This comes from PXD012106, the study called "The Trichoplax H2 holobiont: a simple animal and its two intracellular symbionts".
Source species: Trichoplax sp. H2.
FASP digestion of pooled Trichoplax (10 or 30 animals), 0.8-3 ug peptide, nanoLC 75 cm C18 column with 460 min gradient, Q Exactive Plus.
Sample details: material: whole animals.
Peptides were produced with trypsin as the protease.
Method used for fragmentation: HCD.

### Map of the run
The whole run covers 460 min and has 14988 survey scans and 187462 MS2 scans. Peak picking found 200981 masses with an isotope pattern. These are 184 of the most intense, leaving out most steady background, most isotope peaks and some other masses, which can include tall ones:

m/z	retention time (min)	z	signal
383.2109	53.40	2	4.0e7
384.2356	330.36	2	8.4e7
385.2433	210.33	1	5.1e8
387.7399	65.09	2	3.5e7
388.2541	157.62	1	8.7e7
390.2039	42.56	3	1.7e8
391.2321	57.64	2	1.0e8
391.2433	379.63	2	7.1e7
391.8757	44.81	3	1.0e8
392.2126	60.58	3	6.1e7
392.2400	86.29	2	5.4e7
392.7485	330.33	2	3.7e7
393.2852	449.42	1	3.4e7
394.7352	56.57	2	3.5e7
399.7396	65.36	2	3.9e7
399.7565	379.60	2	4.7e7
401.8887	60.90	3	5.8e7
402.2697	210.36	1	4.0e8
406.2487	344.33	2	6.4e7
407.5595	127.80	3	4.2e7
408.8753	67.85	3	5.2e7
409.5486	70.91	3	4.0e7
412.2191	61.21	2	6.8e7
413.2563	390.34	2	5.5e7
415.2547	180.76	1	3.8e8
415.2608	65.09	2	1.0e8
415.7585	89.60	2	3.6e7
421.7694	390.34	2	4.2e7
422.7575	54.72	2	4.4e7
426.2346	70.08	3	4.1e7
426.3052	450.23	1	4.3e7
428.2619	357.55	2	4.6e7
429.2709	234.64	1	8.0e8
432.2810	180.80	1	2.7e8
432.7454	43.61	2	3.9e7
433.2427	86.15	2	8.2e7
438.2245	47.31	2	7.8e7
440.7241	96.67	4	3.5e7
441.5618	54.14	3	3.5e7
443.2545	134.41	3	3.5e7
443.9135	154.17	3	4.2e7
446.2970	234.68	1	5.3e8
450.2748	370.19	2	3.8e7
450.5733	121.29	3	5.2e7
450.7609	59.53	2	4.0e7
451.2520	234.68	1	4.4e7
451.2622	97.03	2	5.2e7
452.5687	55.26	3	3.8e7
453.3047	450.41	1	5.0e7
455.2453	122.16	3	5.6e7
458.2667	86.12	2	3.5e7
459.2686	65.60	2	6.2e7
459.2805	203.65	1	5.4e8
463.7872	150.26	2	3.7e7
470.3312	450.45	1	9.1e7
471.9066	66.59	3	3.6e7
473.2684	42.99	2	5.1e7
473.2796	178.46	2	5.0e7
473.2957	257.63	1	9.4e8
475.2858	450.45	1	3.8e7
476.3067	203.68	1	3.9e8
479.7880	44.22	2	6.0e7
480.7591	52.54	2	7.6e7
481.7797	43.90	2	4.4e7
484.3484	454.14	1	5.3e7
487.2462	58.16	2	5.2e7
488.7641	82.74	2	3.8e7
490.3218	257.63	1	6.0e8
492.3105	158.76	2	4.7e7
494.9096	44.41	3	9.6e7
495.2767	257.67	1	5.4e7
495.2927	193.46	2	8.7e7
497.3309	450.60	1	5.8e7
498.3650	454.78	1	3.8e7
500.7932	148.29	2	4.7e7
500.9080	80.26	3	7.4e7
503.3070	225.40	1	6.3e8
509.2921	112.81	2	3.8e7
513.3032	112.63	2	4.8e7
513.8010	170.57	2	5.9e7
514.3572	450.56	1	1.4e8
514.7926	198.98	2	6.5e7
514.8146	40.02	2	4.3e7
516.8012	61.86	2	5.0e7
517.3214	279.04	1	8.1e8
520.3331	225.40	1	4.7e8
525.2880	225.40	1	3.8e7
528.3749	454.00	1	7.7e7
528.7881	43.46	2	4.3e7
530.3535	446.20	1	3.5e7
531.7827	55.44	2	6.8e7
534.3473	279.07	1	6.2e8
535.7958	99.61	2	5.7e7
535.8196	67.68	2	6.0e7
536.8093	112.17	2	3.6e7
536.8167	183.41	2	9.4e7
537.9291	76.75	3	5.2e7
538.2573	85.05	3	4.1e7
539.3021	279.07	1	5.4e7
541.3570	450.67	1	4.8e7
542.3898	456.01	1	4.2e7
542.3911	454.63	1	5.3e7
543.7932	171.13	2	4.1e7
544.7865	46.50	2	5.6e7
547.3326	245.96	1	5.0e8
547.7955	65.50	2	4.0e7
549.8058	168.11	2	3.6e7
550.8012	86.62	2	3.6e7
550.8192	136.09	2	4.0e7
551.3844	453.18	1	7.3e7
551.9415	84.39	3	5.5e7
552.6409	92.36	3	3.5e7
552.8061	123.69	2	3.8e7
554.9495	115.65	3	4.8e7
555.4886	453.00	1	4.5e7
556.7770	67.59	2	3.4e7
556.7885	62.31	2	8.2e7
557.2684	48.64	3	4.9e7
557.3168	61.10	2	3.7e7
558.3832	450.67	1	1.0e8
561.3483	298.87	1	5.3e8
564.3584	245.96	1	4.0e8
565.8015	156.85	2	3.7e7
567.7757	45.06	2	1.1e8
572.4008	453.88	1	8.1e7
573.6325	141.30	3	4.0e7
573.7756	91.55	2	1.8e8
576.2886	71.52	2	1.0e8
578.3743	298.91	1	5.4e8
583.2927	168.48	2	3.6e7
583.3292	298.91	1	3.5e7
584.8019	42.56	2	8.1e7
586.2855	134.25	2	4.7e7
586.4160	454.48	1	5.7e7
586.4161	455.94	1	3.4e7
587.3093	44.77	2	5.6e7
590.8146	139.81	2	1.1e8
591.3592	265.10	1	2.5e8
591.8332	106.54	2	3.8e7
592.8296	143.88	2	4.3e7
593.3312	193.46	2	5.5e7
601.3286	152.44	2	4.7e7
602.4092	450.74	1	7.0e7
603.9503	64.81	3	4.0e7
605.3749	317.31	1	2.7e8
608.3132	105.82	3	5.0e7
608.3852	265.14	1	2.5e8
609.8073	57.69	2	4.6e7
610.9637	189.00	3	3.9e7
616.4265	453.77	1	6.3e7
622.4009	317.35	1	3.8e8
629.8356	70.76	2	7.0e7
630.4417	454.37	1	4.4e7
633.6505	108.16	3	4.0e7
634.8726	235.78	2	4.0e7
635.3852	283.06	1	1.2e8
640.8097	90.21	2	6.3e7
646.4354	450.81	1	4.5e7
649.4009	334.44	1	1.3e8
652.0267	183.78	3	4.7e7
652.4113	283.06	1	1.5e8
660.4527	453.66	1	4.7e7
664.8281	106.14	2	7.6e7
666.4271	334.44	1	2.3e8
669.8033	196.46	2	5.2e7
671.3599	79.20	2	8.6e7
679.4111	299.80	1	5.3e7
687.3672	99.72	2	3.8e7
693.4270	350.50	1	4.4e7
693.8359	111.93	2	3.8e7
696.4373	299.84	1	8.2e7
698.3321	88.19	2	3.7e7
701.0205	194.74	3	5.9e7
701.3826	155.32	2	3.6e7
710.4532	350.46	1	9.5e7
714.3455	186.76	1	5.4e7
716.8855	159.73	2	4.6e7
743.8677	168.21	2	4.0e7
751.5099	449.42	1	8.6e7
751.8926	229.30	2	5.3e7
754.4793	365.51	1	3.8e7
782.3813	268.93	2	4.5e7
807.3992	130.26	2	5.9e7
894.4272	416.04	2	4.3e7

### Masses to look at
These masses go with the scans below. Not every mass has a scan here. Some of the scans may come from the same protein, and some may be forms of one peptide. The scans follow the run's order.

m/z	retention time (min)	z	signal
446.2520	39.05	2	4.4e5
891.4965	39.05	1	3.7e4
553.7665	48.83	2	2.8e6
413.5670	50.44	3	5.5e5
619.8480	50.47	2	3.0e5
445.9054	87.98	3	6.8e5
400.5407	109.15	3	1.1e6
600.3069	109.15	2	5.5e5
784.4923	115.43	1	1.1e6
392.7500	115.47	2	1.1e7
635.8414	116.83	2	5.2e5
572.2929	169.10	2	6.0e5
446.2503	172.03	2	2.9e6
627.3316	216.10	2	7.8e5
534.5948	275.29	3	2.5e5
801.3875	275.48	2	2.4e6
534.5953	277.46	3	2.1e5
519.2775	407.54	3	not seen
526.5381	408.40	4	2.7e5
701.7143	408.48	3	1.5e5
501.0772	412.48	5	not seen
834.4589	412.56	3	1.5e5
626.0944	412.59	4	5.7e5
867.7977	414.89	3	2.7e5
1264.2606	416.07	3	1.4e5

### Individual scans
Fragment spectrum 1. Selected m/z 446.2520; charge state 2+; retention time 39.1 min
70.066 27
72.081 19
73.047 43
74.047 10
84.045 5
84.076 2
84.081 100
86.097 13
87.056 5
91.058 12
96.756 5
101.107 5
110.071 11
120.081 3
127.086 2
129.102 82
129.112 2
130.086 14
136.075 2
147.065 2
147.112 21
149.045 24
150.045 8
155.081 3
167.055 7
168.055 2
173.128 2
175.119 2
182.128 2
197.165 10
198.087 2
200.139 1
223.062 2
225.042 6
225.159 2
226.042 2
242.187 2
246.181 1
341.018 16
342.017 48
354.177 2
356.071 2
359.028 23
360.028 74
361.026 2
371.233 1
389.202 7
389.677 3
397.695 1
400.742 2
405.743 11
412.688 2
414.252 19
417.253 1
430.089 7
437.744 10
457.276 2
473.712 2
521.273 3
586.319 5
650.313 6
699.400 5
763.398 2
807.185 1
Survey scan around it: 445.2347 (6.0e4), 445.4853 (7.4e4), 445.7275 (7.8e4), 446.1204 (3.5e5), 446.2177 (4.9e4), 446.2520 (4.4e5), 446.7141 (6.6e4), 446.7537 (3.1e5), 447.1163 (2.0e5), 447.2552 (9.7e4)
Suggested sequence: KLEDKMK
Confidence: 0.90
Protein: Ubiquitin-like domain-containing protein (TRIADDRAFT_28315, B3S315, Trichoplax adhaerens)
Fragment annotation:
mz,ion
84.045,Imm-E-H2O
84.081,Imm-K-NH3
86.097,Imm-L/I
101.107,a1
129.102,y1-H2O
130.086,y1-NH3
147.112,y1
225.159,b2-NH3
242.187,b2
371.233,b3
437.744,parent-NH3^2
521.273,y4
650.313,y5
763.398,y6

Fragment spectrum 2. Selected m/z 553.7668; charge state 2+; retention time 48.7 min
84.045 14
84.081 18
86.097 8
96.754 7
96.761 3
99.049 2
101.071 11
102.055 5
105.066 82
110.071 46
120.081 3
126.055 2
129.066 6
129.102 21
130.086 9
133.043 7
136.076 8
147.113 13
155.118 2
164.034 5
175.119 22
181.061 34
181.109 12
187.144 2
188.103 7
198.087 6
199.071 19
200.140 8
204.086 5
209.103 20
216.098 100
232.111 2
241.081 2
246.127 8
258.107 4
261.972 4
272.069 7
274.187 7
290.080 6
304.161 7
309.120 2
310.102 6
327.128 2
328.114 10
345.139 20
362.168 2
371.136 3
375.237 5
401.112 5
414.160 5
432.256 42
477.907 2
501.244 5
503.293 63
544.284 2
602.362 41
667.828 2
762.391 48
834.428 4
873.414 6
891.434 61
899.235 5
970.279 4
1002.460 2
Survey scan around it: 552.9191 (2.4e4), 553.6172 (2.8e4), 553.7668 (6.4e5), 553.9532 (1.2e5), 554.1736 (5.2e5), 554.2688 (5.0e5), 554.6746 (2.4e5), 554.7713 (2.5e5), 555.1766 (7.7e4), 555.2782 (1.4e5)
Suggested sequence: SQEC(cam)VAGTVR
Confidence: 0.99
Protein: Argininosuccinate synthase (TRIADDRAFT_21771, B3RNC9, Trichoplax adhaerens)
Fragment annotation:
mz,ion
84.045,Imm-E-H2O
101.071,Imm-Q
102.055,Imm-E
129.066,int. AG
133.043,Imm-C(cam)
175.119,y1
188.103,a2
198.087,b2-H2O
199.071,b2-NH3
216.098,b2
258.107,int. QE
272.069,int. EC(cam)-H2O
274.187,y2
290.080,int. EC(cam)
327.128,b3-H2O
328.114,b3-NH3
345.139,b3
375.237,y3
432.256,y4
501.244,y9-H2O^2
503.293,y5
602.362,y6
762.391,y7
891.434,y8
1002.460,y9-NH3

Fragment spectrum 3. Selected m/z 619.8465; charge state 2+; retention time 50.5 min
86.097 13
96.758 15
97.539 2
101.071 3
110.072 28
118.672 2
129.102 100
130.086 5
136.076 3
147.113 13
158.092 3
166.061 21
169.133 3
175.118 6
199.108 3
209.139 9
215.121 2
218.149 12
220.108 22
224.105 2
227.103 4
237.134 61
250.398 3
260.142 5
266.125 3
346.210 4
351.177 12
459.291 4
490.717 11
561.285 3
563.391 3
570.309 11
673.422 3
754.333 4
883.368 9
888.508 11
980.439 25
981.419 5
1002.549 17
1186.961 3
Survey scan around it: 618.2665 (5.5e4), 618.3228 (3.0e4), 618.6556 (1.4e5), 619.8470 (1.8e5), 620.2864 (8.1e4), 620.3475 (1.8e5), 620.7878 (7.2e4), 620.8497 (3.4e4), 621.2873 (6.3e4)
Suggested sequence: VHNSQTILQAK
Confidence: 0.99
Protein: Ubiquitin-like domain-containing protein (TRIADDRAFT_28315, B3S315, Trichoplax adhaerens)
Fragment annotation:
mz,ion
86.097,Imm-L/I
101.071,Imm-Q
110.072,Imm-H
129.102,y1-H2O
130.086,y1-NH3
147.113,y1
209.139,a2
218.149,y2
237.134,b2
346.210,y3
351.177,b3
459.291,y4
570.309,y10^2
673.422,y6
888.508,y8
1002.549,y9

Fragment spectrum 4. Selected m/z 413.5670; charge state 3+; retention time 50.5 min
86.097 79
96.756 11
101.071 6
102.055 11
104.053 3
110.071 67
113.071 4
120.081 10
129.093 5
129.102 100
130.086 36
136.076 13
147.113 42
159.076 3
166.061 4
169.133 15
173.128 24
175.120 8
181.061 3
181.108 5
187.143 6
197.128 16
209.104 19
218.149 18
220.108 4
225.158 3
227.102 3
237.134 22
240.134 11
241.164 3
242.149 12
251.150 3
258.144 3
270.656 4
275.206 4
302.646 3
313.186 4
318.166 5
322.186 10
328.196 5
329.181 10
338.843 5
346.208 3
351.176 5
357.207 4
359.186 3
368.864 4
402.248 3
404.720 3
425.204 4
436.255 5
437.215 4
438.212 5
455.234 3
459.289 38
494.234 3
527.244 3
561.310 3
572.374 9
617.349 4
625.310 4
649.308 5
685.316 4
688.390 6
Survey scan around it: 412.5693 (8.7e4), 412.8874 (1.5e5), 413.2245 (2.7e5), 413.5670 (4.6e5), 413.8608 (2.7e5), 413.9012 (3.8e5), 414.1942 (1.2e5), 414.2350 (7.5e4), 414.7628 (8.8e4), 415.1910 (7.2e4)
The same neutral mass as scan 3, at another charge and at about the same time. The peaks in common include scan 3's b2, b3, y1, y2, y3 and y4.
Suggested sequence: VHNSQTILQAK
Confidence: 0.99
Protein: Ubiquitin-like domain-containing protein (TRIADDRAFT_28315, B3S315, Trichoplax adhaerens)
Fragment annotation:
mz,ion
86.097,Imm-L/I
101.071,Imm-Q
110.071,Imm-H
129.102,y1-H2O
130.086,y1-NH3
147.113,y1
218.149,y2
237.134,b2
242.149,int. LQ
313.186,int. LQA
328.196,y3-H2O
329.181,y3-NH3
346.208,y3
351.176,b3
438.212,b4
459.289,y4
561.310,y10-H2O^2
572.374,y5
649.308,b6-H2O

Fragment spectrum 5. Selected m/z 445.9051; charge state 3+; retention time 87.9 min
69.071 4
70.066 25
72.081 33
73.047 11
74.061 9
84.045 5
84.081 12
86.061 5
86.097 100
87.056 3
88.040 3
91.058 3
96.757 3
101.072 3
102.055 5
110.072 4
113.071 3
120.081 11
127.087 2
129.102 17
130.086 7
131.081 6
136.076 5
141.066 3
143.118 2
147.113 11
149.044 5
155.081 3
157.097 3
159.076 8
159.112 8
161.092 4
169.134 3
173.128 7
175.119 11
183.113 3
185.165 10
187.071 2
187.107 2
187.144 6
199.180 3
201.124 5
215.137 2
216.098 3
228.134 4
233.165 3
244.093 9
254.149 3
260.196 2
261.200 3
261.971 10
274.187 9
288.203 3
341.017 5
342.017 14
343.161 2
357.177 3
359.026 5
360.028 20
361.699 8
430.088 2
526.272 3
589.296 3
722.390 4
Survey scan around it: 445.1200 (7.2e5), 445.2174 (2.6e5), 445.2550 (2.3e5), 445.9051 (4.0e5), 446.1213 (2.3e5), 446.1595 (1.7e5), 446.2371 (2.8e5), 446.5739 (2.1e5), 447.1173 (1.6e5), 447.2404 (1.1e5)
Suggested sequence: GTINEVPVHDVR
Confidence: 0.90
Protein: Threonyl/alanyl tRNA synthetase SAD domain-containing protein (TRIADDRAFT_20746, B3RQ03, Trichoplax adhaerens)
Fragment annotation:
mz,ion
70.066,Imm-P
72.081,Imm-V
74.061,Imm-T
84.045,Imm-E-H2O
86.097,Imm-L/I
87.056,Imm-N
88.040,Imm-D
102.055,Imm-E
110.072,Imm-H
131.081,a2
141.066,b2-H2O
159.076,b2
175.119,y1
187.144,int. TI-CO
215.137,int. TI
216.098,int. NE-CO
228.134,int. IN
244.093,int. NE
254.149,b3-H2O
274.187,y2
343.161,int. NEV
357.177,int. INE
361.699,y6^2
526.272,y4
722.390,y6

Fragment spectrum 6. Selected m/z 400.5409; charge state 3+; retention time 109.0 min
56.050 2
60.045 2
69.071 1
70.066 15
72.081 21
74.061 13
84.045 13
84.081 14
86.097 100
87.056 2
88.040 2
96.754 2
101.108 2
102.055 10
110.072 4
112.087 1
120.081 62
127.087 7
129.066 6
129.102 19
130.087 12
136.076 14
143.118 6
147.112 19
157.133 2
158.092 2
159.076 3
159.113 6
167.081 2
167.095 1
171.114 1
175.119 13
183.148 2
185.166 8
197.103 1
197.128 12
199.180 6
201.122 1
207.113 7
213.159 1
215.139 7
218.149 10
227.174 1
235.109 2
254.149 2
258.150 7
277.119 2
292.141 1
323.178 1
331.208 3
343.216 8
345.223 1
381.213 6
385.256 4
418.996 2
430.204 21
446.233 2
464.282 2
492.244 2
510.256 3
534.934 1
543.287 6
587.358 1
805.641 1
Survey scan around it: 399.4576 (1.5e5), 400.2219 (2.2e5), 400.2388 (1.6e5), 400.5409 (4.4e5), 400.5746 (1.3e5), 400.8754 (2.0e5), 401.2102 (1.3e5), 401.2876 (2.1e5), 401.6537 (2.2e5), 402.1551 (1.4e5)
Suggested sequence: GRTDLFEYAK
Confidence: 0.99
Protein: Argininosuccinate synthase (TRIADDRAFT_21771, B3RNC9, Trichoplax adhaerens)
Fragment annotation:
mz,ion
74.061,y1^2
84.045,Imm-E-H2O
84.081,Imm-K-NH3
86.097,Imm-L/I
88.040,Imm-D
101.108,Imm-K
102.055,Imm-E
112.087,Imm-R-NH3
120.081,Imm-F
129.102,y1-H2O
130.087,y1-NH3
136.076,Imm-Y
147.112,y1
158.092,b3^2
197.103,b2-NH3
201.122,y2-NH3
207.113,int. YA-CO
218.149,y2
235.109,int. YA
277.119,int. FE
381.213,y3
430.204,b4
492.244,y4-H2O
510.256,y4
543.287,b5

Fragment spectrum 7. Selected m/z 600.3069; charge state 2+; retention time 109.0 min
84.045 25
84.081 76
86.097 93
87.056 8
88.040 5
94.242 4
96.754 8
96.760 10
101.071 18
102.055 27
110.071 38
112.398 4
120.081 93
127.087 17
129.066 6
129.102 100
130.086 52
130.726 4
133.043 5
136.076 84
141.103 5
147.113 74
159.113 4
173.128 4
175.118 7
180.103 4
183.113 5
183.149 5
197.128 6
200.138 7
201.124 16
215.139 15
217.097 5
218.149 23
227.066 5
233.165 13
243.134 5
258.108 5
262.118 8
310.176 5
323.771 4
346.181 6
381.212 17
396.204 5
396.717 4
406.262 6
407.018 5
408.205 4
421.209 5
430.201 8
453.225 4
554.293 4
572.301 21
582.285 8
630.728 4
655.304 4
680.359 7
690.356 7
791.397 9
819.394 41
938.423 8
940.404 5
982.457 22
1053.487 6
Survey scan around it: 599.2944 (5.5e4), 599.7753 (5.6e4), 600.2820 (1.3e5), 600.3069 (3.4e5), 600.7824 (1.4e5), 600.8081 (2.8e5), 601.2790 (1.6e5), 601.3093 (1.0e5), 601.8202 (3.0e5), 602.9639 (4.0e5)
The same neutral mass as scan 6, in a different charge state and at about the same time. Shared peaks include scan 6's b4, y1, y2 and y3.
Suggested sequence: GRTDLFEYAK
Confidence: 0.99
Protein: Argininosuccinate synthase (TRIADDRAFT_21771, B3RNC9, Trichoplax adhaerens)
Fragment annotation:
mz,ion
84.045,Imm-E-H2O
84.081,Imm-K-NH3
86.097,Imm-L/I
88.040,Imm-D
102.055,Imm-E
120.081,Imm-F
129.102,y1-H2O
130.086,y1-NH3
136.076,Imm-Y
147.113,y1
200.138,y2-H2O
201.124,y2-NH3
218.149,y2
381.212,y3
430.201,b4
690.356,b6
791.397,a7
819.394,b7
982.457,b8
1053.487,b9

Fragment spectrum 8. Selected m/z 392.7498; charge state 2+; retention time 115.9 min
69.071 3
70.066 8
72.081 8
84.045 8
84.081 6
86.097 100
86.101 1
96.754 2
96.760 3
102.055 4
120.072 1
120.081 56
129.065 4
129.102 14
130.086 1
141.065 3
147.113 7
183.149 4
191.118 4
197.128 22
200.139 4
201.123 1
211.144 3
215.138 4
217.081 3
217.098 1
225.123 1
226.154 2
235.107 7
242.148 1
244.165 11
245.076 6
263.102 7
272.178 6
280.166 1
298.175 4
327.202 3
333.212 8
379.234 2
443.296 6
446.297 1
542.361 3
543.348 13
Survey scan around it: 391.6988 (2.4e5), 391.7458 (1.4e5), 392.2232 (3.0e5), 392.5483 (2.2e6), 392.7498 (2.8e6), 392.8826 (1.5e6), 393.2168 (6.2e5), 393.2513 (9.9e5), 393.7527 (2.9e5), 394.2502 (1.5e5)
Suggested sequence: AGIPISVK
Confidence: 0.98
Protein: Argininosuccinate synthase (TRIADDRAFT_21771, B3RNC9, Trichoplax adhaerens)
Fragment annotation:
mz,ion
70.066,Imm-P
72.081,Imm-V
84.081,Imm-K-NH3
86.097,Imm-L/I
129.065,b2
129.102,y1-H2O
130.086,y1-NH3
147.113,y1
183.149,int. IP-CO
201.123,int. IS
211.144,int. IP
215.138,y4-NH3^2
242.148,b3
272.178,y5^2
280.166,int. PIS-H2O
298.175,int. PIS
333.212,y3
446.297,y4
543.348,y5

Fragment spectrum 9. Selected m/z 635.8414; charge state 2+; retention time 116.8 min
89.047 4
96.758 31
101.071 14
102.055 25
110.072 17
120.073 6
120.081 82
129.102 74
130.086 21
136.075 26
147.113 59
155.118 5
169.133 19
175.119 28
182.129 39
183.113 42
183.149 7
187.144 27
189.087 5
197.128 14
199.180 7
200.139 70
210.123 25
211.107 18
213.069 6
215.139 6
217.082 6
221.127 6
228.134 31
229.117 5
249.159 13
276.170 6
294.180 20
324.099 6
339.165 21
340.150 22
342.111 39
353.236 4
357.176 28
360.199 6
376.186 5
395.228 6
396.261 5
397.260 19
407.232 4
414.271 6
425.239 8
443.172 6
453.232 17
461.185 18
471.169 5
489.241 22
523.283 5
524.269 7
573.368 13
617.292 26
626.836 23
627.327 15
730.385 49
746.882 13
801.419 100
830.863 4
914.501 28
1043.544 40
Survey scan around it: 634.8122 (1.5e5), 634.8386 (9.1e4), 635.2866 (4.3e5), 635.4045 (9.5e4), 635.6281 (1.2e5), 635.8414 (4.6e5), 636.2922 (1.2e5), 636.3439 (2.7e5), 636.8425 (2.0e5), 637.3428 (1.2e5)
Suggested sequence: QVEIALQENAR
Confidence: 0.99
Protein: Argininosuccinate synthase (TRIADDRAFT_21771, B3RNC9, Trichoplax adhaerens)
Fragment annotation:
mz,ion
101.071,a1
102.055,Imm-E
175.119,y1
200.139,a2
210.123,b2-H2O
211.107,b2-NH3
228.134,b2
229.117,int. VE
339.165,b3-H2O
340.150,b3-NH3
357.176,b3
360.199,y3
453.232,b4-NH3
489.241,y4
523.283,b5-H2O
524.269,b5-NH3
626.836,parent-H2O^2
627.327,parent-NH3^2
730.385,y6
801.419,y7
914.501,y8
1043.544,y9

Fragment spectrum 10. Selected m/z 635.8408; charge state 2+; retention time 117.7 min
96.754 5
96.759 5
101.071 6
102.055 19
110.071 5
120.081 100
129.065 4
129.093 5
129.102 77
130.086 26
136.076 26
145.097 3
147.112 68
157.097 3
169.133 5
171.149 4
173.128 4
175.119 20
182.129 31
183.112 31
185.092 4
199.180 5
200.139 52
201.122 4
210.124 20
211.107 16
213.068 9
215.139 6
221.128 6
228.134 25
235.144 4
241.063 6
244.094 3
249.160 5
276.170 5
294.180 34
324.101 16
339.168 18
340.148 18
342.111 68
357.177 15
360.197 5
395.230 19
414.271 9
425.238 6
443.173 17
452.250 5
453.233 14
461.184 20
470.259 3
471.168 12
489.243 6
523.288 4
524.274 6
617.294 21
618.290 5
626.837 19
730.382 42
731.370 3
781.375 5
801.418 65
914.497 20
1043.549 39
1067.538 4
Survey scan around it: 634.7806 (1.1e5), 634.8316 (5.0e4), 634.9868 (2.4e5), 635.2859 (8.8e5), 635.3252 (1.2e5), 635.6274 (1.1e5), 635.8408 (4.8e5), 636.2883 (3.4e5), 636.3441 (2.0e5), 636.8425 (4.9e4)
The same precursor as scan 9. The peaks in common include scan 9's b3, y1, y3, y4, y6, y7, y8 and y9.
Suggested sequence: QVEIALQENAR
Confidence: 0.99
Protein: Argininosuccinate synthase (TRIADDRAFT_21771, B3RNC9, Trichoplax adhaerens)
Fragment annotation:
mz,ion
101.071,a1
102.055,Imm-E
175.119,y1
200.139,a2
210.124,b2-H2O
211.107,b2-NH3
228.134,b2
339.168,b3-H2O
340.148,b3-NH3
357.177,b3
360.197,y3
452.250,b4-H2O
453.233,b4-NH3
470.259,b4
489.243,y4
523.288,b5-H2O
524.274,b5-NH3
617.294,y5
626.837,parent-H2O^2
730.382,y6
801.418,y7
914.497,y8
1043.549,y9

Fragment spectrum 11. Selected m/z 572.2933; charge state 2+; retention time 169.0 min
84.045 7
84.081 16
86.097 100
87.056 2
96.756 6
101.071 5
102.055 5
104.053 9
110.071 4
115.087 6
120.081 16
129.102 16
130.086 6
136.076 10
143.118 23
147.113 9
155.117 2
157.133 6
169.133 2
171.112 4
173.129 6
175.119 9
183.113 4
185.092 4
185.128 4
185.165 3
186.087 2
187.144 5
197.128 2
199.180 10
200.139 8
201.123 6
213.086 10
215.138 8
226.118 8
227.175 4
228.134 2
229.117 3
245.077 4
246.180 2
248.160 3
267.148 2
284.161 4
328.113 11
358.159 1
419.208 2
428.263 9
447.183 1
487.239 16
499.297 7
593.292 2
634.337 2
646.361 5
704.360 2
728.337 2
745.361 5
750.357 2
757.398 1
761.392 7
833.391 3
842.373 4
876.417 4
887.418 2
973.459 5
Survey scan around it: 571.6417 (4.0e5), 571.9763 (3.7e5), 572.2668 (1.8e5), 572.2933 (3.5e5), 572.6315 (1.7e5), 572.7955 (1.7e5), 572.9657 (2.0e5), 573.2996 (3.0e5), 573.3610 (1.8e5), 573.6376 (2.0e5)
Suggested sequence: GIPDDFAGPVR
Confidence: 0.99
Protein: Threonyl/alanyl tRNA synthetase SAD domain-containing protein (TRIADDRAFT_20746, B3RQ03, Trichoplax adhaerens)
Fragment annotation:
mz,ion
86.097,Imm-L/I
120.081,Imm-F
143.118,a2
169.133,int. PV-CO
171.112,b2
175.119,y1
185.092,int. PD-CO
197.128,int. PV
213.086,int. PD
226.118,int. AGP
328.113,int. PDD
428.263,y4
487.239,y9^2
499.297,y5
646.361,y6
761.392,y7
876.417,y8

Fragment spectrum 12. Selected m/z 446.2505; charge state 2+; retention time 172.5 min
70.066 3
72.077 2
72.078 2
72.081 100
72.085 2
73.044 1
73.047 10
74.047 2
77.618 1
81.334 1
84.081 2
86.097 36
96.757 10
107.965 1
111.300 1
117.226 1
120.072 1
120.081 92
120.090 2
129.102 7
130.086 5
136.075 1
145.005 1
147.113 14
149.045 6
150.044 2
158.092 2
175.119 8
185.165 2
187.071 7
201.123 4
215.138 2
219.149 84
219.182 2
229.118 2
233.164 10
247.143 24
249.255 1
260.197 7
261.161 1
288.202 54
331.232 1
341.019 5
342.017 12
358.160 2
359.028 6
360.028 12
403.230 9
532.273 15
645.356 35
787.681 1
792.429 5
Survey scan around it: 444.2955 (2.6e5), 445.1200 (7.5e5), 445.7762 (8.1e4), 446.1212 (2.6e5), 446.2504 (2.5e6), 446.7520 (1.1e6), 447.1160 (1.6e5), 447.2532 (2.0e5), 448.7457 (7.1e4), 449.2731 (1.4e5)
Suggested sequence: VFLEDLR
Confidence: 0.99
Protein: Argininosuccinate synthase (TRIADDRAFT_21771, B3RNC9, Trichoplax adhaerens)
Fragment annotation:
mz,ion
72.081,Imm-V
86.097,Imm-L/I
120.081,Imm-F
158.092,y1-NH3
175.119,y1
201.123,int. DL-CO
219.149,a2
229.118,int. DL
233.164,int. FL-CO
247.143,b2
261.161,int. FL
288.202,y2
358.160,int. LED
403.230,y3
532.273,y4
645.356,y5
792.429,y6

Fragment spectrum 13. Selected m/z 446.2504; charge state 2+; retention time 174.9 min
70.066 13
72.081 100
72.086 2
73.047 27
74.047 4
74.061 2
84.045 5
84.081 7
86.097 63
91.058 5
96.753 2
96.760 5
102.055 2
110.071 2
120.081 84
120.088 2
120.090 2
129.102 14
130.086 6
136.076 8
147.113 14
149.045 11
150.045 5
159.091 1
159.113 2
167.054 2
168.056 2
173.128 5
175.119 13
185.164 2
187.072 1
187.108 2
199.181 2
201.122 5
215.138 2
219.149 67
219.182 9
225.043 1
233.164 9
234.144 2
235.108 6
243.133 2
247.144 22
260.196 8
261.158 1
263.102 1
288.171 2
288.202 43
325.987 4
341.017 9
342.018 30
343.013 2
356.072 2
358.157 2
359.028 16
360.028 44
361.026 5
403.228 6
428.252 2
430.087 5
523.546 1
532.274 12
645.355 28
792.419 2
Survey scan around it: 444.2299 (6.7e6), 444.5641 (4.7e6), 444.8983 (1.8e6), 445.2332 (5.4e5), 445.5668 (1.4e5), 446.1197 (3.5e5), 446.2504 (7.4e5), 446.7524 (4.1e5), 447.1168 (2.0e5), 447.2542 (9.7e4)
Same precursor as scan 12, but 2 min later. The peaks in common include that scan's b2, y1, y2, y3, y4, y5 and y6.
Suggested sequence: VFLEDLR
Confidence: 0.99
Protein: Argininosuccinate synthase (TRIADDRAFT_21771, B3RNC9, Trichoplax adhaerens)
Fragment annotation:
mz,ion
72.081,Imm-V
84.045,Imm-E-H2O
86.097,Imm-L/I
102.055,Imm-E
120.081,Imm-F
175.119,y1
215.138,int. LE-CO
219.149,a2
233.164,int. FL-CO
243.133,int. LE
247.144,b2
261.158,int. FL
288.202,y2
403.228,y3
532.274,y4
645.355,y5
792.419,y6

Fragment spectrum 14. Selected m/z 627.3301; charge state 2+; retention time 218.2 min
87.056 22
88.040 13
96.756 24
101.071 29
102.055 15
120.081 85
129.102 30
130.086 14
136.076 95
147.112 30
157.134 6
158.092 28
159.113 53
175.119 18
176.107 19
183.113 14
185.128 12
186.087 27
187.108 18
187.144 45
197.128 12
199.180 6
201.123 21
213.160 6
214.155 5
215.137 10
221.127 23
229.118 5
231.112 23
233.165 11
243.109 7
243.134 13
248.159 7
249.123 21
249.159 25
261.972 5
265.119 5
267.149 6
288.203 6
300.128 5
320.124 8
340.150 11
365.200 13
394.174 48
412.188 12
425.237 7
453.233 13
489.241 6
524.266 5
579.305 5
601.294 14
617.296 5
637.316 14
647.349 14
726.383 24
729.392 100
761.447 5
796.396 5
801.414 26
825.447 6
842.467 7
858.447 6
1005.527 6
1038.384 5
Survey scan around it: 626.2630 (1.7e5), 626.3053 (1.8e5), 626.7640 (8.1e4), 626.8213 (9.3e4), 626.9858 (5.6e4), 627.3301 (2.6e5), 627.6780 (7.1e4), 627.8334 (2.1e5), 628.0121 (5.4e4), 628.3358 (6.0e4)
Relative to scan 10, this peptide measures about 17.02 Da lighter. Recurring here: scan 10's y1, y4, y5 and y7. Moved by the same mass: scan 10's b3 to 340.150, b4 to 453.233.
Suggested sequence: (pyro)-QVEIALQENAR
Confidence: 0.90
Protein: Argininosuccinate synthase (TRIADDRAFT_21771, B3RNC9, Trichoplax adhaerens)
Fragment annotation:
mz,ion
87.056,Imm-N
101.071,Imm-Q
102.055,Imm-E
158.092,y1-NH3
175.119,y1
183.113,a2
340.150,b3
425.237,a4
453.233,b4
489.241,y4
524.266,b5
617.296,y5
801.414,y7

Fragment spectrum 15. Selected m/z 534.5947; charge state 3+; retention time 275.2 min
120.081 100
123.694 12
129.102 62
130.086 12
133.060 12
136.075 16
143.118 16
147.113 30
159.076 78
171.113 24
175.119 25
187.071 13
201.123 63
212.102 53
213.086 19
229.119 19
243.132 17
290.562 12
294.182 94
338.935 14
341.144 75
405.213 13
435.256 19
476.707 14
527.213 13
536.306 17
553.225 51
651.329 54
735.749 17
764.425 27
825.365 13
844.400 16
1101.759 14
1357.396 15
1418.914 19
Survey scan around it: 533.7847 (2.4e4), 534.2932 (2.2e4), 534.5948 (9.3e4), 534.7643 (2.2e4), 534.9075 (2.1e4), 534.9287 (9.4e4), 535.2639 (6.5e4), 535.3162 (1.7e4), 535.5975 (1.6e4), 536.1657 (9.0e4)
Suggested sequence: DAPNEPDVLDIEFK
Confidence: 0.99
Protein: Argininosuccinate synthase (TRIADDRAFT_21771, B3RNC9, Trichoplax adhaerens)
Fragment annotation:
mz,ion
120.081,Imm-F
129.102,y1-H2O
130.086,y1-NH3
147.113,y1
159.076,a2
187.071,b2
201.123,int. LD-CO
212.102,int. PN
213.086,int. PD
229.119,int. LD
243.132,int. IE
294.182,y2
341.144,int. PNE
405.213,y3-H2O
527.213,b5
536.306,y4
553.225,int. PNEPD
651.329,y5
764.425,y6

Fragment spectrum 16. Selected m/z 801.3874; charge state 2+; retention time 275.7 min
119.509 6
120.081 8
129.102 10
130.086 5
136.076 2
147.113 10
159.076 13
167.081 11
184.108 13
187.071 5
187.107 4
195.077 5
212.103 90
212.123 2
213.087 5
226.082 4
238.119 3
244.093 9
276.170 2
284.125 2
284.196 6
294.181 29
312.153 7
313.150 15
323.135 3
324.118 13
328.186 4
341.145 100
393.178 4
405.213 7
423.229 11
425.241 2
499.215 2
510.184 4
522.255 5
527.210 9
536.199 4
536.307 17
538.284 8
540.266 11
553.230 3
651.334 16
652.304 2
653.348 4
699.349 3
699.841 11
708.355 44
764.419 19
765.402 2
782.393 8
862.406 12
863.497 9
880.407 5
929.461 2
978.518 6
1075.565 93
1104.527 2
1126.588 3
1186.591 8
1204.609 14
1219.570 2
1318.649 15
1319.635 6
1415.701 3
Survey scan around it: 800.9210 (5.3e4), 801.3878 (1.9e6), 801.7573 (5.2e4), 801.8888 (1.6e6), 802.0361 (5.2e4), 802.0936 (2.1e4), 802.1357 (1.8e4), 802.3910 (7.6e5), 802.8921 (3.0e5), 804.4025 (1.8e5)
The same neutral mass as scan 15, at another charge. Shared peaks include scan 15's b2, b5, y1, y2, y4, y5 and y6.
Suggested sequence: DAPNEPDVLDIEFK
Confidence: 0.99
Protein: Argininosuccinate synthase (TRIADDRAFT_21771, B3RNC9, Trichoplax adhaerens)
Fragment annotation:
mz,ion
120.081,Imm-F
129.102,y1-H2O
130.086,y1-NH3
147.113,y1
159.076,a2
184.108,int. PN-CO
187.071,b2
212.103,int. PN
213.087,int. PD
226.082,int. NE-H2O
244.093,int. NE
276.170,y2-H2O
284.125,b3
294.181,y2
312.153,int. PDV
323.135,int. PNE-H2O
328.186,int. DVL
341.145,int. PNE
405.213,y3-H2O
425.241,int. PDVL
499.215,a5
510.184,b5-NH3
527.210,b5
536.307,y4
538.284,y9^2
540.266,int. PDVLD
651.334,y5
653.348,int. PDVLDI
699.349,y12-H2O^2
699.841,y12-NH3^2
708.355,y12^2
764.419,y6
978.518,y8
1075.565,y9
1186.591,y10-H2O
1204.609,y10
1318.649,y11
1415.701,y12

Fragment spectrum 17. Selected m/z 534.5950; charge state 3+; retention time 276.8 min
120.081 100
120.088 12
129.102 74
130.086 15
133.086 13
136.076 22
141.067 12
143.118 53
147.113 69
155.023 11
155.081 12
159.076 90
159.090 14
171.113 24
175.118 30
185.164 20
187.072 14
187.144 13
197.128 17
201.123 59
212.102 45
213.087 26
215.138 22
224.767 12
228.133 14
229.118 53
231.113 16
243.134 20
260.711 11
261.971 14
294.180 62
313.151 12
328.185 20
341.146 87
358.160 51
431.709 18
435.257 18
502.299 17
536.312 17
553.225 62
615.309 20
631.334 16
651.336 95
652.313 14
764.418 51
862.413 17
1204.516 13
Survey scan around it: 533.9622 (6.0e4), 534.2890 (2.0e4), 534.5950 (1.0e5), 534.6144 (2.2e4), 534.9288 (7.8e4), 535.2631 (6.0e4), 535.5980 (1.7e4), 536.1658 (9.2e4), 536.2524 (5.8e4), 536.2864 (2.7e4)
The same precursor as scan 15, but 2 min later. Shared peaks include that scan's b2, y1, y2, y4, y5 and y6.
Suggested sequence: DAPNEPDVLDIEFK
Confidence: 0.90
Protein: Argininosuccinate synthase (TRIADDRAFT_21771, B3RNC9, Trichoplax adhaerens)
Fragment annotation:
mz,ion
120.081,Imm-F
129.102,y1-H2O
130.086,y1-NH3
147.113,y1
159.076,a2
187.072,b2
294.180,y2
328.185,int. DVL
341.146,int. PNE
358.160,int. DIE
536.312,y4
553.225,int. PNEPD
651.336,y5
764.418,y6

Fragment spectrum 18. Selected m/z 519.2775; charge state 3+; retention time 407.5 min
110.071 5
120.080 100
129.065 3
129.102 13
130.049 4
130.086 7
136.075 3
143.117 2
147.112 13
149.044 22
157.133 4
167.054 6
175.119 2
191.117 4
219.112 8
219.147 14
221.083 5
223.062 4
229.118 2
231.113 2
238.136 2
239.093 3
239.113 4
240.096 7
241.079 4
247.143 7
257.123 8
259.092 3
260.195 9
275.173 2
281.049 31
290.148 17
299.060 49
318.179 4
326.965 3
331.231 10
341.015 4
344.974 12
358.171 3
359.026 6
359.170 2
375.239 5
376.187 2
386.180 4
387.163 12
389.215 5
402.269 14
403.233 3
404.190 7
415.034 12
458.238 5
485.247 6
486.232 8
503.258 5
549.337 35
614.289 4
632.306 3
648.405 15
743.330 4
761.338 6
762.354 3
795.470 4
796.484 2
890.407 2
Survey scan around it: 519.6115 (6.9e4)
Suggested sequence: QQFVEEFVFAAIK
Confidence: 0.99
Protein: Argininosuccinate synthase (TRIADDRAFT_21771, B3RNC9, Trichoplax adhaerens)
Fragment annotation:
mz,ion
120.080,Imm-F
129.102,y1-H2O
130.086,y1-NH3
147.112,y1
191.117,int. FA-CO
219.112,int. FA
219.147,int. FV-CO
229.118,int. VE
239.113,b2-H2O
240.096,b2-NH3
241.079,int. EE-H2O
247.143,int. FV
257.123,b2
259.092,int. EE
260.195,y2
275.173,y5^2
290.148,int. FAA
318.179,int. VFA
331.231,y3
358.171,int. FVE-H2O
376.187,int. FVE
386.180,b3-H2O
387.163,b3-NH3
389.215,int. VFAA
402.269,y4
403.233,int. FAAI
404.190,b3
485.247,b4-H2O
486.232,b4-NH3
503.258,b4
549.337,y5
614.289,b5-H2O
632.306,b5
648.405,y6
743.330,b6-H2O
761.338,b6
795.470,y7
890.407,b7-H2O

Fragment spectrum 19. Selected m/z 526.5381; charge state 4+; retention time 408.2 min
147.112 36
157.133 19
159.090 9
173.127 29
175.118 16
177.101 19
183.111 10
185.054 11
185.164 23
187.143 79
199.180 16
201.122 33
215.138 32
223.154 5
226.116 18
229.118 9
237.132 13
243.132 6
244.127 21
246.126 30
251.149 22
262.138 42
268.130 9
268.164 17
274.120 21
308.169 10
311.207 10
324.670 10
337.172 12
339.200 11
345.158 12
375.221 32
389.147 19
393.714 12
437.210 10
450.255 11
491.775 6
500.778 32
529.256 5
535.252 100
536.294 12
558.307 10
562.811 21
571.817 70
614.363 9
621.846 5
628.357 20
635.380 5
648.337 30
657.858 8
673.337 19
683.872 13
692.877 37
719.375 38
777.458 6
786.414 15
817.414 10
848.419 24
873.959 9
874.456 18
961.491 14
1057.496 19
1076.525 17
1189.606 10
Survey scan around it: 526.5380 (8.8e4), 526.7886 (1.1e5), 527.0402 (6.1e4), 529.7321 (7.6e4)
Suggested sequence: AATILHVAHLDIEAIC(cam)LDK
Confidence: 0.99
Protein: Argininosuccinate synthase (TRIADDRAFT_21771, B3RNC9, Trichoplax adhaerens)
Fragment annotation:
mz,ion
147.112,y1
187.143,int. TI-CO
201.122,int. LD-CO
215.138,int. TI
223.154,int. LH-CO
226.116,b3-H2O
229.118,int. LD
237.132,int. HV
243.132,int. IE
244.127,b3
246.126,int. IC(cam)-CO
251.149,int. LH
262.138,y2
268.130,y4^2
274.120,int. IC(cam)
308.169,int. HVA
324.670,y5^2
339.200,b4-H2O
345.158,int. AIC(cam)
375.221,y3
389.147,int. C(cam)LD
437.210,int. AHLD
535.252,y4
562.811,b11-H2O^2
571.817,b11^2
628.357,b12^2
648.337,y5
683.872,b13-H2O^2
692.877,b13^2
719.375,y6
777.458,b8
817.414,y14^2
848.419,y7
873.959,y15^2
874.456,y15^2 iso1
961.491,y8
1076.525,y9
1189.606,y10

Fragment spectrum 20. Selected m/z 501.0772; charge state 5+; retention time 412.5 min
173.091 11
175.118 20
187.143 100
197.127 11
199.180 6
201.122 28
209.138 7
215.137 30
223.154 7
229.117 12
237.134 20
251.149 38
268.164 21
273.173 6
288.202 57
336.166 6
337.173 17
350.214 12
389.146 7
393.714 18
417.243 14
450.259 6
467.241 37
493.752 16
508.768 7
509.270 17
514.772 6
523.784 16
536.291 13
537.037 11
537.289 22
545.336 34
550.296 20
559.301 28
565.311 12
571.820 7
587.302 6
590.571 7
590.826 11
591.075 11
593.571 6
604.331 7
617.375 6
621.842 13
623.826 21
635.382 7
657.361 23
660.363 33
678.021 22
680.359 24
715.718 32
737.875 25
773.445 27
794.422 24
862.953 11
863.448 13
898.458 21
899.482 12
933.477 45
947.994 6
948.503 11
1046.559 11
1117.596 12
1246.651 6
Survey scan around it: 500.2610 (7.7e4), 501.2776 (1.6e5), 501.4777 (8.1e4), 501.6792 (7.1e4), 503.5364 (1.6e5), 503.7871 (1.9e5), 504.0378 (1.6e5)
Compared with scan 19, this peptide measures about 398.23 Da heavier. The peaks in common include scan 19's b11^2. Shifted by that mass, divided by the ion's charge: that scan's y1 to 545.336 (y4 here), y2 to 660.363 (y5 here), y3 to 773.445 (y6 here), y4 to 933.477 (y7 here), y4^2 to 467.241 (y7^2 here).
Suggested sequence: AATILHVAHLDIEAIC(cam)LDKELR
Confidence: 0.99
Protein: Argininosuccinate synthase (TRIADDRAFT_21771, B3RNC9, Trichoplax adhaerens)
Fragment annotation:
mz,ion
173.091,int. AT
175.118,y1
187.143,int. TI-CO
197.127,int. TI-H2O
201.122,int. LD-CO
209.138,int. HV-CO
215.137,int. TI
223.154,int. LH-CO
229.117,int. LD
237.134,int. HV
251.149,int. LH
273.173,y4^2
288.202,y2
350.214,int. LHV
389.146,int. C(cam)LD
417.243,y3
467.241,y7^2
514.772,y8-H2O^2
523.784,y8^2
545.336,y4
550.296,y9-H2O^2
559.301,y9^2
571.820,b11^2
623.826,y10^2
660.363,y5
678.021,y17^3
680.359,y11^2
715.718,y18^3
737.875,y12^2
773.445,y6
794.422,y13^2
862.953,y14^2
863.448,y14^2 iso1
898.458,y15^2
933.477,y7
947.994,y16^2
948.503,y16^2 iso1
1046.559,y8
1117.596,y9
1246.651,y10

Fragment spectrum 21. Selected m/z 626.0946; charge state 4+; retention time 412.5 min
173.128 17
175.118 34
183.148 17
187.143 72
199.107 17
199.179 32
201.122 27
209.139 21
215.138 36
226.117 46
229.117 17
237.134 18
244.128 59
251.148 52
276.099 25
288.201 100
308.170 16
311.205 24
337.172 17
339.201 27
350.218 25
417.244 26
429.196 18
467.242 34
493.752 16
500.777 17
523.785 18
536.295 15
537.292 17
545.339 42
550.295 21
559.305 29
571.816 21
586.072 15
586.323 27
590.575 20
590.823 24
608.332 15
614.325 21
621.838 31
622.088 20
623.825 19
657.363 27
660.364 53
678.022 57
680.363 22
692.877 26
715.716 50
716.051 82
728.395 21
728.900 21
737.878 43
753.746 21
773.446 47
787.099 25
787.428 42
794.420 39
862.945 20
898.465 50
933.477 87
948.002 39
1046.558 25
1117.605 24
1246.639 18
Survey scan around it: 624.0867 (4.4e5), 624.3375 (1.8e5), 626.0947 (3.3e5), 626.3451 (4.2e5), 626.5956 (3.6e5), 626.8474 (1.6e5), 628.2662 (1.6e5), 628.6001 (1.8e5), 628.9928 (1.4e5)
Same neutral mass as scan 20, at another charge and at about the same time. Recurring here: scan 20's y11^2, y12^2, y13^2, y14^2, y15^2, y16^2, y17^3 and y18^3.
Suggested sequence: AATILHVAHLDIEAIC(cam)LDKELR
Confidence: 0.99
Protein: Argininosuccinate synthase (TRIADDRAFT_21771, B3RNC9, Trichoplax adhaerens)
Fragment annotation:
mz,ion
175.118,y1
187.143,int. TI-CO
201.122,int. LD-CO
209.139,int. HV-CO
215.138,int. TI
226.117,b3-H2O
229.117,int. LD
237.134,int. HV
244.128,b3
251.148,int. LH
288.201,y2
308.170,int. HVA
339.201,b4-H2O
350.218,int. LHV
417.244,y3
429.196,int. DIEA
467.242,y7^2
523.785,y8^2
545.339,y4
550.295,y9-H2O^2
559.305,y9^2
571.816,b11^2
590.575,y20^4
590.823,y20^4 iso1
608.332,y21^4
621.838,parent-NH3^4
622.088,parent-NH3^4 iso1
623.825,y10^2
660.364,y5
678.022,y17^3
680.363,y11^2
692.877,b13^2
715.716,y18^3
716.051,y18^3 iso1
728.395,b14^2
728.900,b14^2 iso1
737.878,y12^2
773.446,y6
787.099,y20^3
787.428,y20^3 iso1
794.420,y13^2
862.945,y14^2
898.465,y15^2
933.477,y7
948.002,y16^2
1046.558,y8
1117.605,y9
1246.639,y10

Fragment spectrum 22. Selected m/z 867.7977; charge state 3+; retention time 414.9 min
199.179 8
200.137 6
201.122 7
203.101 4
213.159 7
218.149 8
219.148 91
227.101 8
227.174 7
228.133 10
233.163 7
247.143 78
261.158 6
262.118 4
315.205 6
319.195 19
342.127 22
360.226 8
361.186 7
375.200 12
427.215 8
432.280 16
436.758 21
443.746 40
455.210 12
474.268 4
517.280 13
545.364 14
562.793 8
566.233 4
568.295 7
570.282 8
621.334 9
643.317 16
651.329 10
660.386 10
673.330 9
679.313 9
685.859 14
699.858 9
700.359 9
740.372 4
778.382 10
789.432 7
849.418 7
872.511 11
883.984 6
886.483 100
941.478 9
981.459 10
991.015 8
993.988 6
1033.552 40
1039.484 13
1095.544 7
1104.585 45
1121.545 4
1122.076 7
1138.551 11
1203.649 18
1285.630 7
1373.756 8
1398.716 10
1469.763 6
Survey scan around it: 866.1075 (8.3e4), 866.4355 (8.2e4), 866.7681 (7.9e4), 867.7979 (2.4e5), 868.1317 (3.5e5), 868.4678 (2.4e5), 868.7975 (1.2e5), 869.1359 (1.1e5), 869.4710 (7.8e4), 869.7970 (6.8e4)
Suggested sequence: VFINFVDHGAQGLVAFPEDILTAK
Confidence: 0.99
Protein: legumain (TRIADDRAFT_63455, B3RID9, Trichoplax adhaerens)
Fragment annotation:
mz,ion
199.179,int. IL-CO
200.137,y2-H2O
201.122,y2-NH3
213.159,int. LV
218.149,y2
219.148,a2
227.101,int. PE
227.174,int. IL
228.133,int. IN
233.163,int. FI-CO
247.143,b2
261.158,int. FI
262.118,int. NF
319.195,y3
342.127,int. PED
360.226,b3
361.186,int. NFV
375.200,int. FIN
432.280,y4
443.746,y8^2
455.210,int. PEDI
474.268,b4
517.280,y9^2
545.364,y5
568.295,int. PEDIL
621.334,b5
643.317,b12^2
660.386,y6
699.858,b13^2
700.359,b13^2 iso1
789.432,y7
886.483,y8
941.478,y18^2
991.015,y19^2
1033.552,y9
1104.585,y10
1203.649,y11
1285.630,b12
1373.756,y13
1398.716,b13

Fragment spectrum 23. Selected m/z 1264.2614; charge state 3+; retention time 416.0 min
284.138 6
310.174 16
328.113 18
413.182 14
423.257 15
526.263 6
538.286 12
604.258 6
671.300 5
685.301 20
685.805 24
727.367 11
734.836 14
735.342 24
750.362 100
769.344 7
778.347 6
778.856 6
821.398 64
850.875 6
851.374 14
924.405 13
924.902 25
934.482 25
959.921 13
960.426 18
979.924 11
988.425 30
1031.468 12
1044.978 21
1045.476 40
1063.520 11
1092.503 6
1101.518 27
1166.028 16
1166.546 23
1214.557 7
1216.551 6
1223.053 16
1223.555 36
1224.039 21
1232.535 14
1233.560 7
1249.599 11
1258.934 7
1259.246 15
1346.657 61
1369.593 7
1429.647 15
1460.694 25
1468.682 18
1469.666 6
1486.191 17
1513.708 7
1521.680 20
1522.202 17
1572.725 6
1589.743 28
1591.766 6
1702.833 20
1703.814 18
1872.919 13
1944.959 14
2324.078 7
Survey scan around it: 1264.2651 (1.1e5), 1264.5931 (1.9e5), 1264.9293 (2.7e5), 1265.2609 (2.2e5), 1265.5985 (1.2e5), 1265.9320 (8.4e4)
Suggested sequence: KPWSIDENMMHVSYEAGLLENPWEIAPDDLYK
Confidence: 0.99
Protein: Argininosuccinate synthase (TRIADDRAFT_21771, B3RNC9, Trichoplax adhaerens)
Fragment annotation:
mz,ion
284.138,int. PW
310.174,y2
328.113,int. PDD
413.182,int. PWE
423.257,y3
526.263,int. PWEI
538.286,y4
604.258,int. PDDLY
685.301,b11^2
685.805,b11^2 iso1
727.367,b6
734.836,b12^2
735.342,b12^2 iso1
750.362,y6
769.344,b13-H2O^2
778.347,b13^2
778.856,b13^2 iso1
821.398,y7
850.875,b14-H2O^2
851.374,b14-NH3^2
924.405,b15^2
924.902,b15^2 iso1
934.482,y8
959.921,b16^2
960.426,b16^2 iso1
979.924,b17-NH3^2
988.425,b17^2
1044.978,b18^2
1045.476,b18^2 iso1
1063.520,y9
1092.503,b19-H2O^2
1101.518,b19^2
1166.028,b20^2
1214.557,b21-NH3^2
1223.053,b21^2
1223.555,b21^2 iso1
1232.535,b10
1249.599,y10
1346.657,y11
1369.593,b11
1460.694,y12
1468.682,b12
1572.725,y13-NH3
1589.743,y13
1702.833,y14
1872.919,y16

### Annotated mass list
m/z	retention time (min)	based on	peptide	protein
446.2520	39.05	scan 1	KLEDKMK	Ubiquitin-like domain-containing protein (B3S315)
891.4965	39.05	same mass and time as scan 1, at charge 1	KLEDKMK	Ubiquitin-like domain-containing protein (B3S315)
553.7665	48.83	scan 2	SQEC(cam)VAGTVR	Argininosuccinate synthase (B3RNC9)
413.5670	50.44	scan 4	VHNSQTILQAK	Ubiquitin-like domain-containing protein (B3S315)
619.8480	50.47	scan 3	VHNSQTILQAK	Ubiquitin-like domain-containing protein (B3S315)
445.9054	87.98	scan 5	GTINEVPVHDVR	Threonyl/alanyl tRNA synthetase SAD domain-containing protein (B3RQ03)
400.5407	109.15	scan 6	GRTDLFEYAK	Argininosuccinate synthase (B3RNC9)
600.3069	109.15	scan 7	GRTDLFEYAK	Argininosuccinate synthase (B3RNC9)
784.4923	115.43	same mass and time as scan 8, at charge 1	AGIPISVK	Argininosuccinate synthase (B3RNC9)
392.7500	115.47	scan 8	AGIPISVK	Argininosuccinate synthase (B3RNC9)
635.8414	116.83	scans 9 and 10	QVEIALQENAR	Argininosuccinate synthase (B3RNC9)
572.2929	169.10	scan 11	GIPDDFAGPVR	Threonyl/alanyl tRNA synthetase SAD domain-containing protein (B3RQ03)
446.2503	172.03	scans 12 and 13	VFLEDLR	Argininosuccinate synthase (B3RNC9)
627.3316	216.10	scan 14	(pyro)-QVEIALQENAR	Argininosuccinate synthase (B3RNC9)
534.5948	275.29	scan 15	DAPNEPDVLDIEFK	Argininosuccinate synthase (B3RNC9)
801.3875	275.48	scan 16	DAPNEPDVLDIEFK	Argininosuccinate synthase (B3RNC9)
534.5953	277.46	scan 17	DAPNEPDVLDIEFK	Argininosuccinate synthase (B3RNC9)
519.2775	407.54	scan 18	QQFVEEFVFAAIK	Argininosuccinate synthase (B3RNC9)
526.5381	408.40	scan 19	AATILHVAHLDIEAIC(cam)LDK	Argininosuccinate synthase (B3RNC9)
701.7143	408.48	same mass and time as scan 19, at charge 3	AATILHVAHLDIEAIC(cam)LDK	Argininosuccinate synthase (B3RNC9)
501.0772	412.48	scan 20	AATILHVAHLDIEAIC(cam)LDKELR	Argininosuccinate synthase (B3RNC9)
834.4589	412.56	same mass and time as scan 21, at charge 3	AATILHVAHLDIEAIC(cam)LDKELR	Argininosuccinate synthase (B3RNC9)
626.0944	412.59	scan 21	AATILHVAHLDIEAIC(cam)LDKELR	Argininosuccinate synthase (B3RNC9)
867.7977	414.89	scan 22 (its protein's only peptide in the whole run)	VFINFVDHGAQGLVAFPEDILTAK	legumain (B3RID9) (rests on one peptide)
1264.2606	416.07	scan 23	KPWSIDENMMHVSYEAGLLENPWEIAPDDLYK	Argininosuccinate synthase (B3RNC9)

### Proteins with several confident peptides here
- Scans 1, 3 and 4: 2 peptides of Ubiquitin-like domain-containing protein (TRIADDRAFT_28315, B3S315, Trichoplax adhaerens). These scans cover residues 146-156 and 178-184 of its 210 residues.
- Scans 2, 6, 7, 8, 9, 10, 12, 13, 14, 15, 16, 17, 18, 19, 20, 21 and 23: 10 peptides of Argininosuccinate synthase (TRIADDRAFT_21771, B3RNC9, Trichoplax adhaerens). These scans cover residues 60-79, 103-113, 157-166, 178-209, 216-237, 287-308 and 342-351 of its 399 residues.
- Scans 5 and 11: 2 peptides of Threonyl/alanyl tRNA synthetase SAD domain-containing protein (TRIADDRAFT_20746, B3RQ03, Trichoplax adhaerens). These scans cover residues 53-64 and 178-188 of its 398 residues.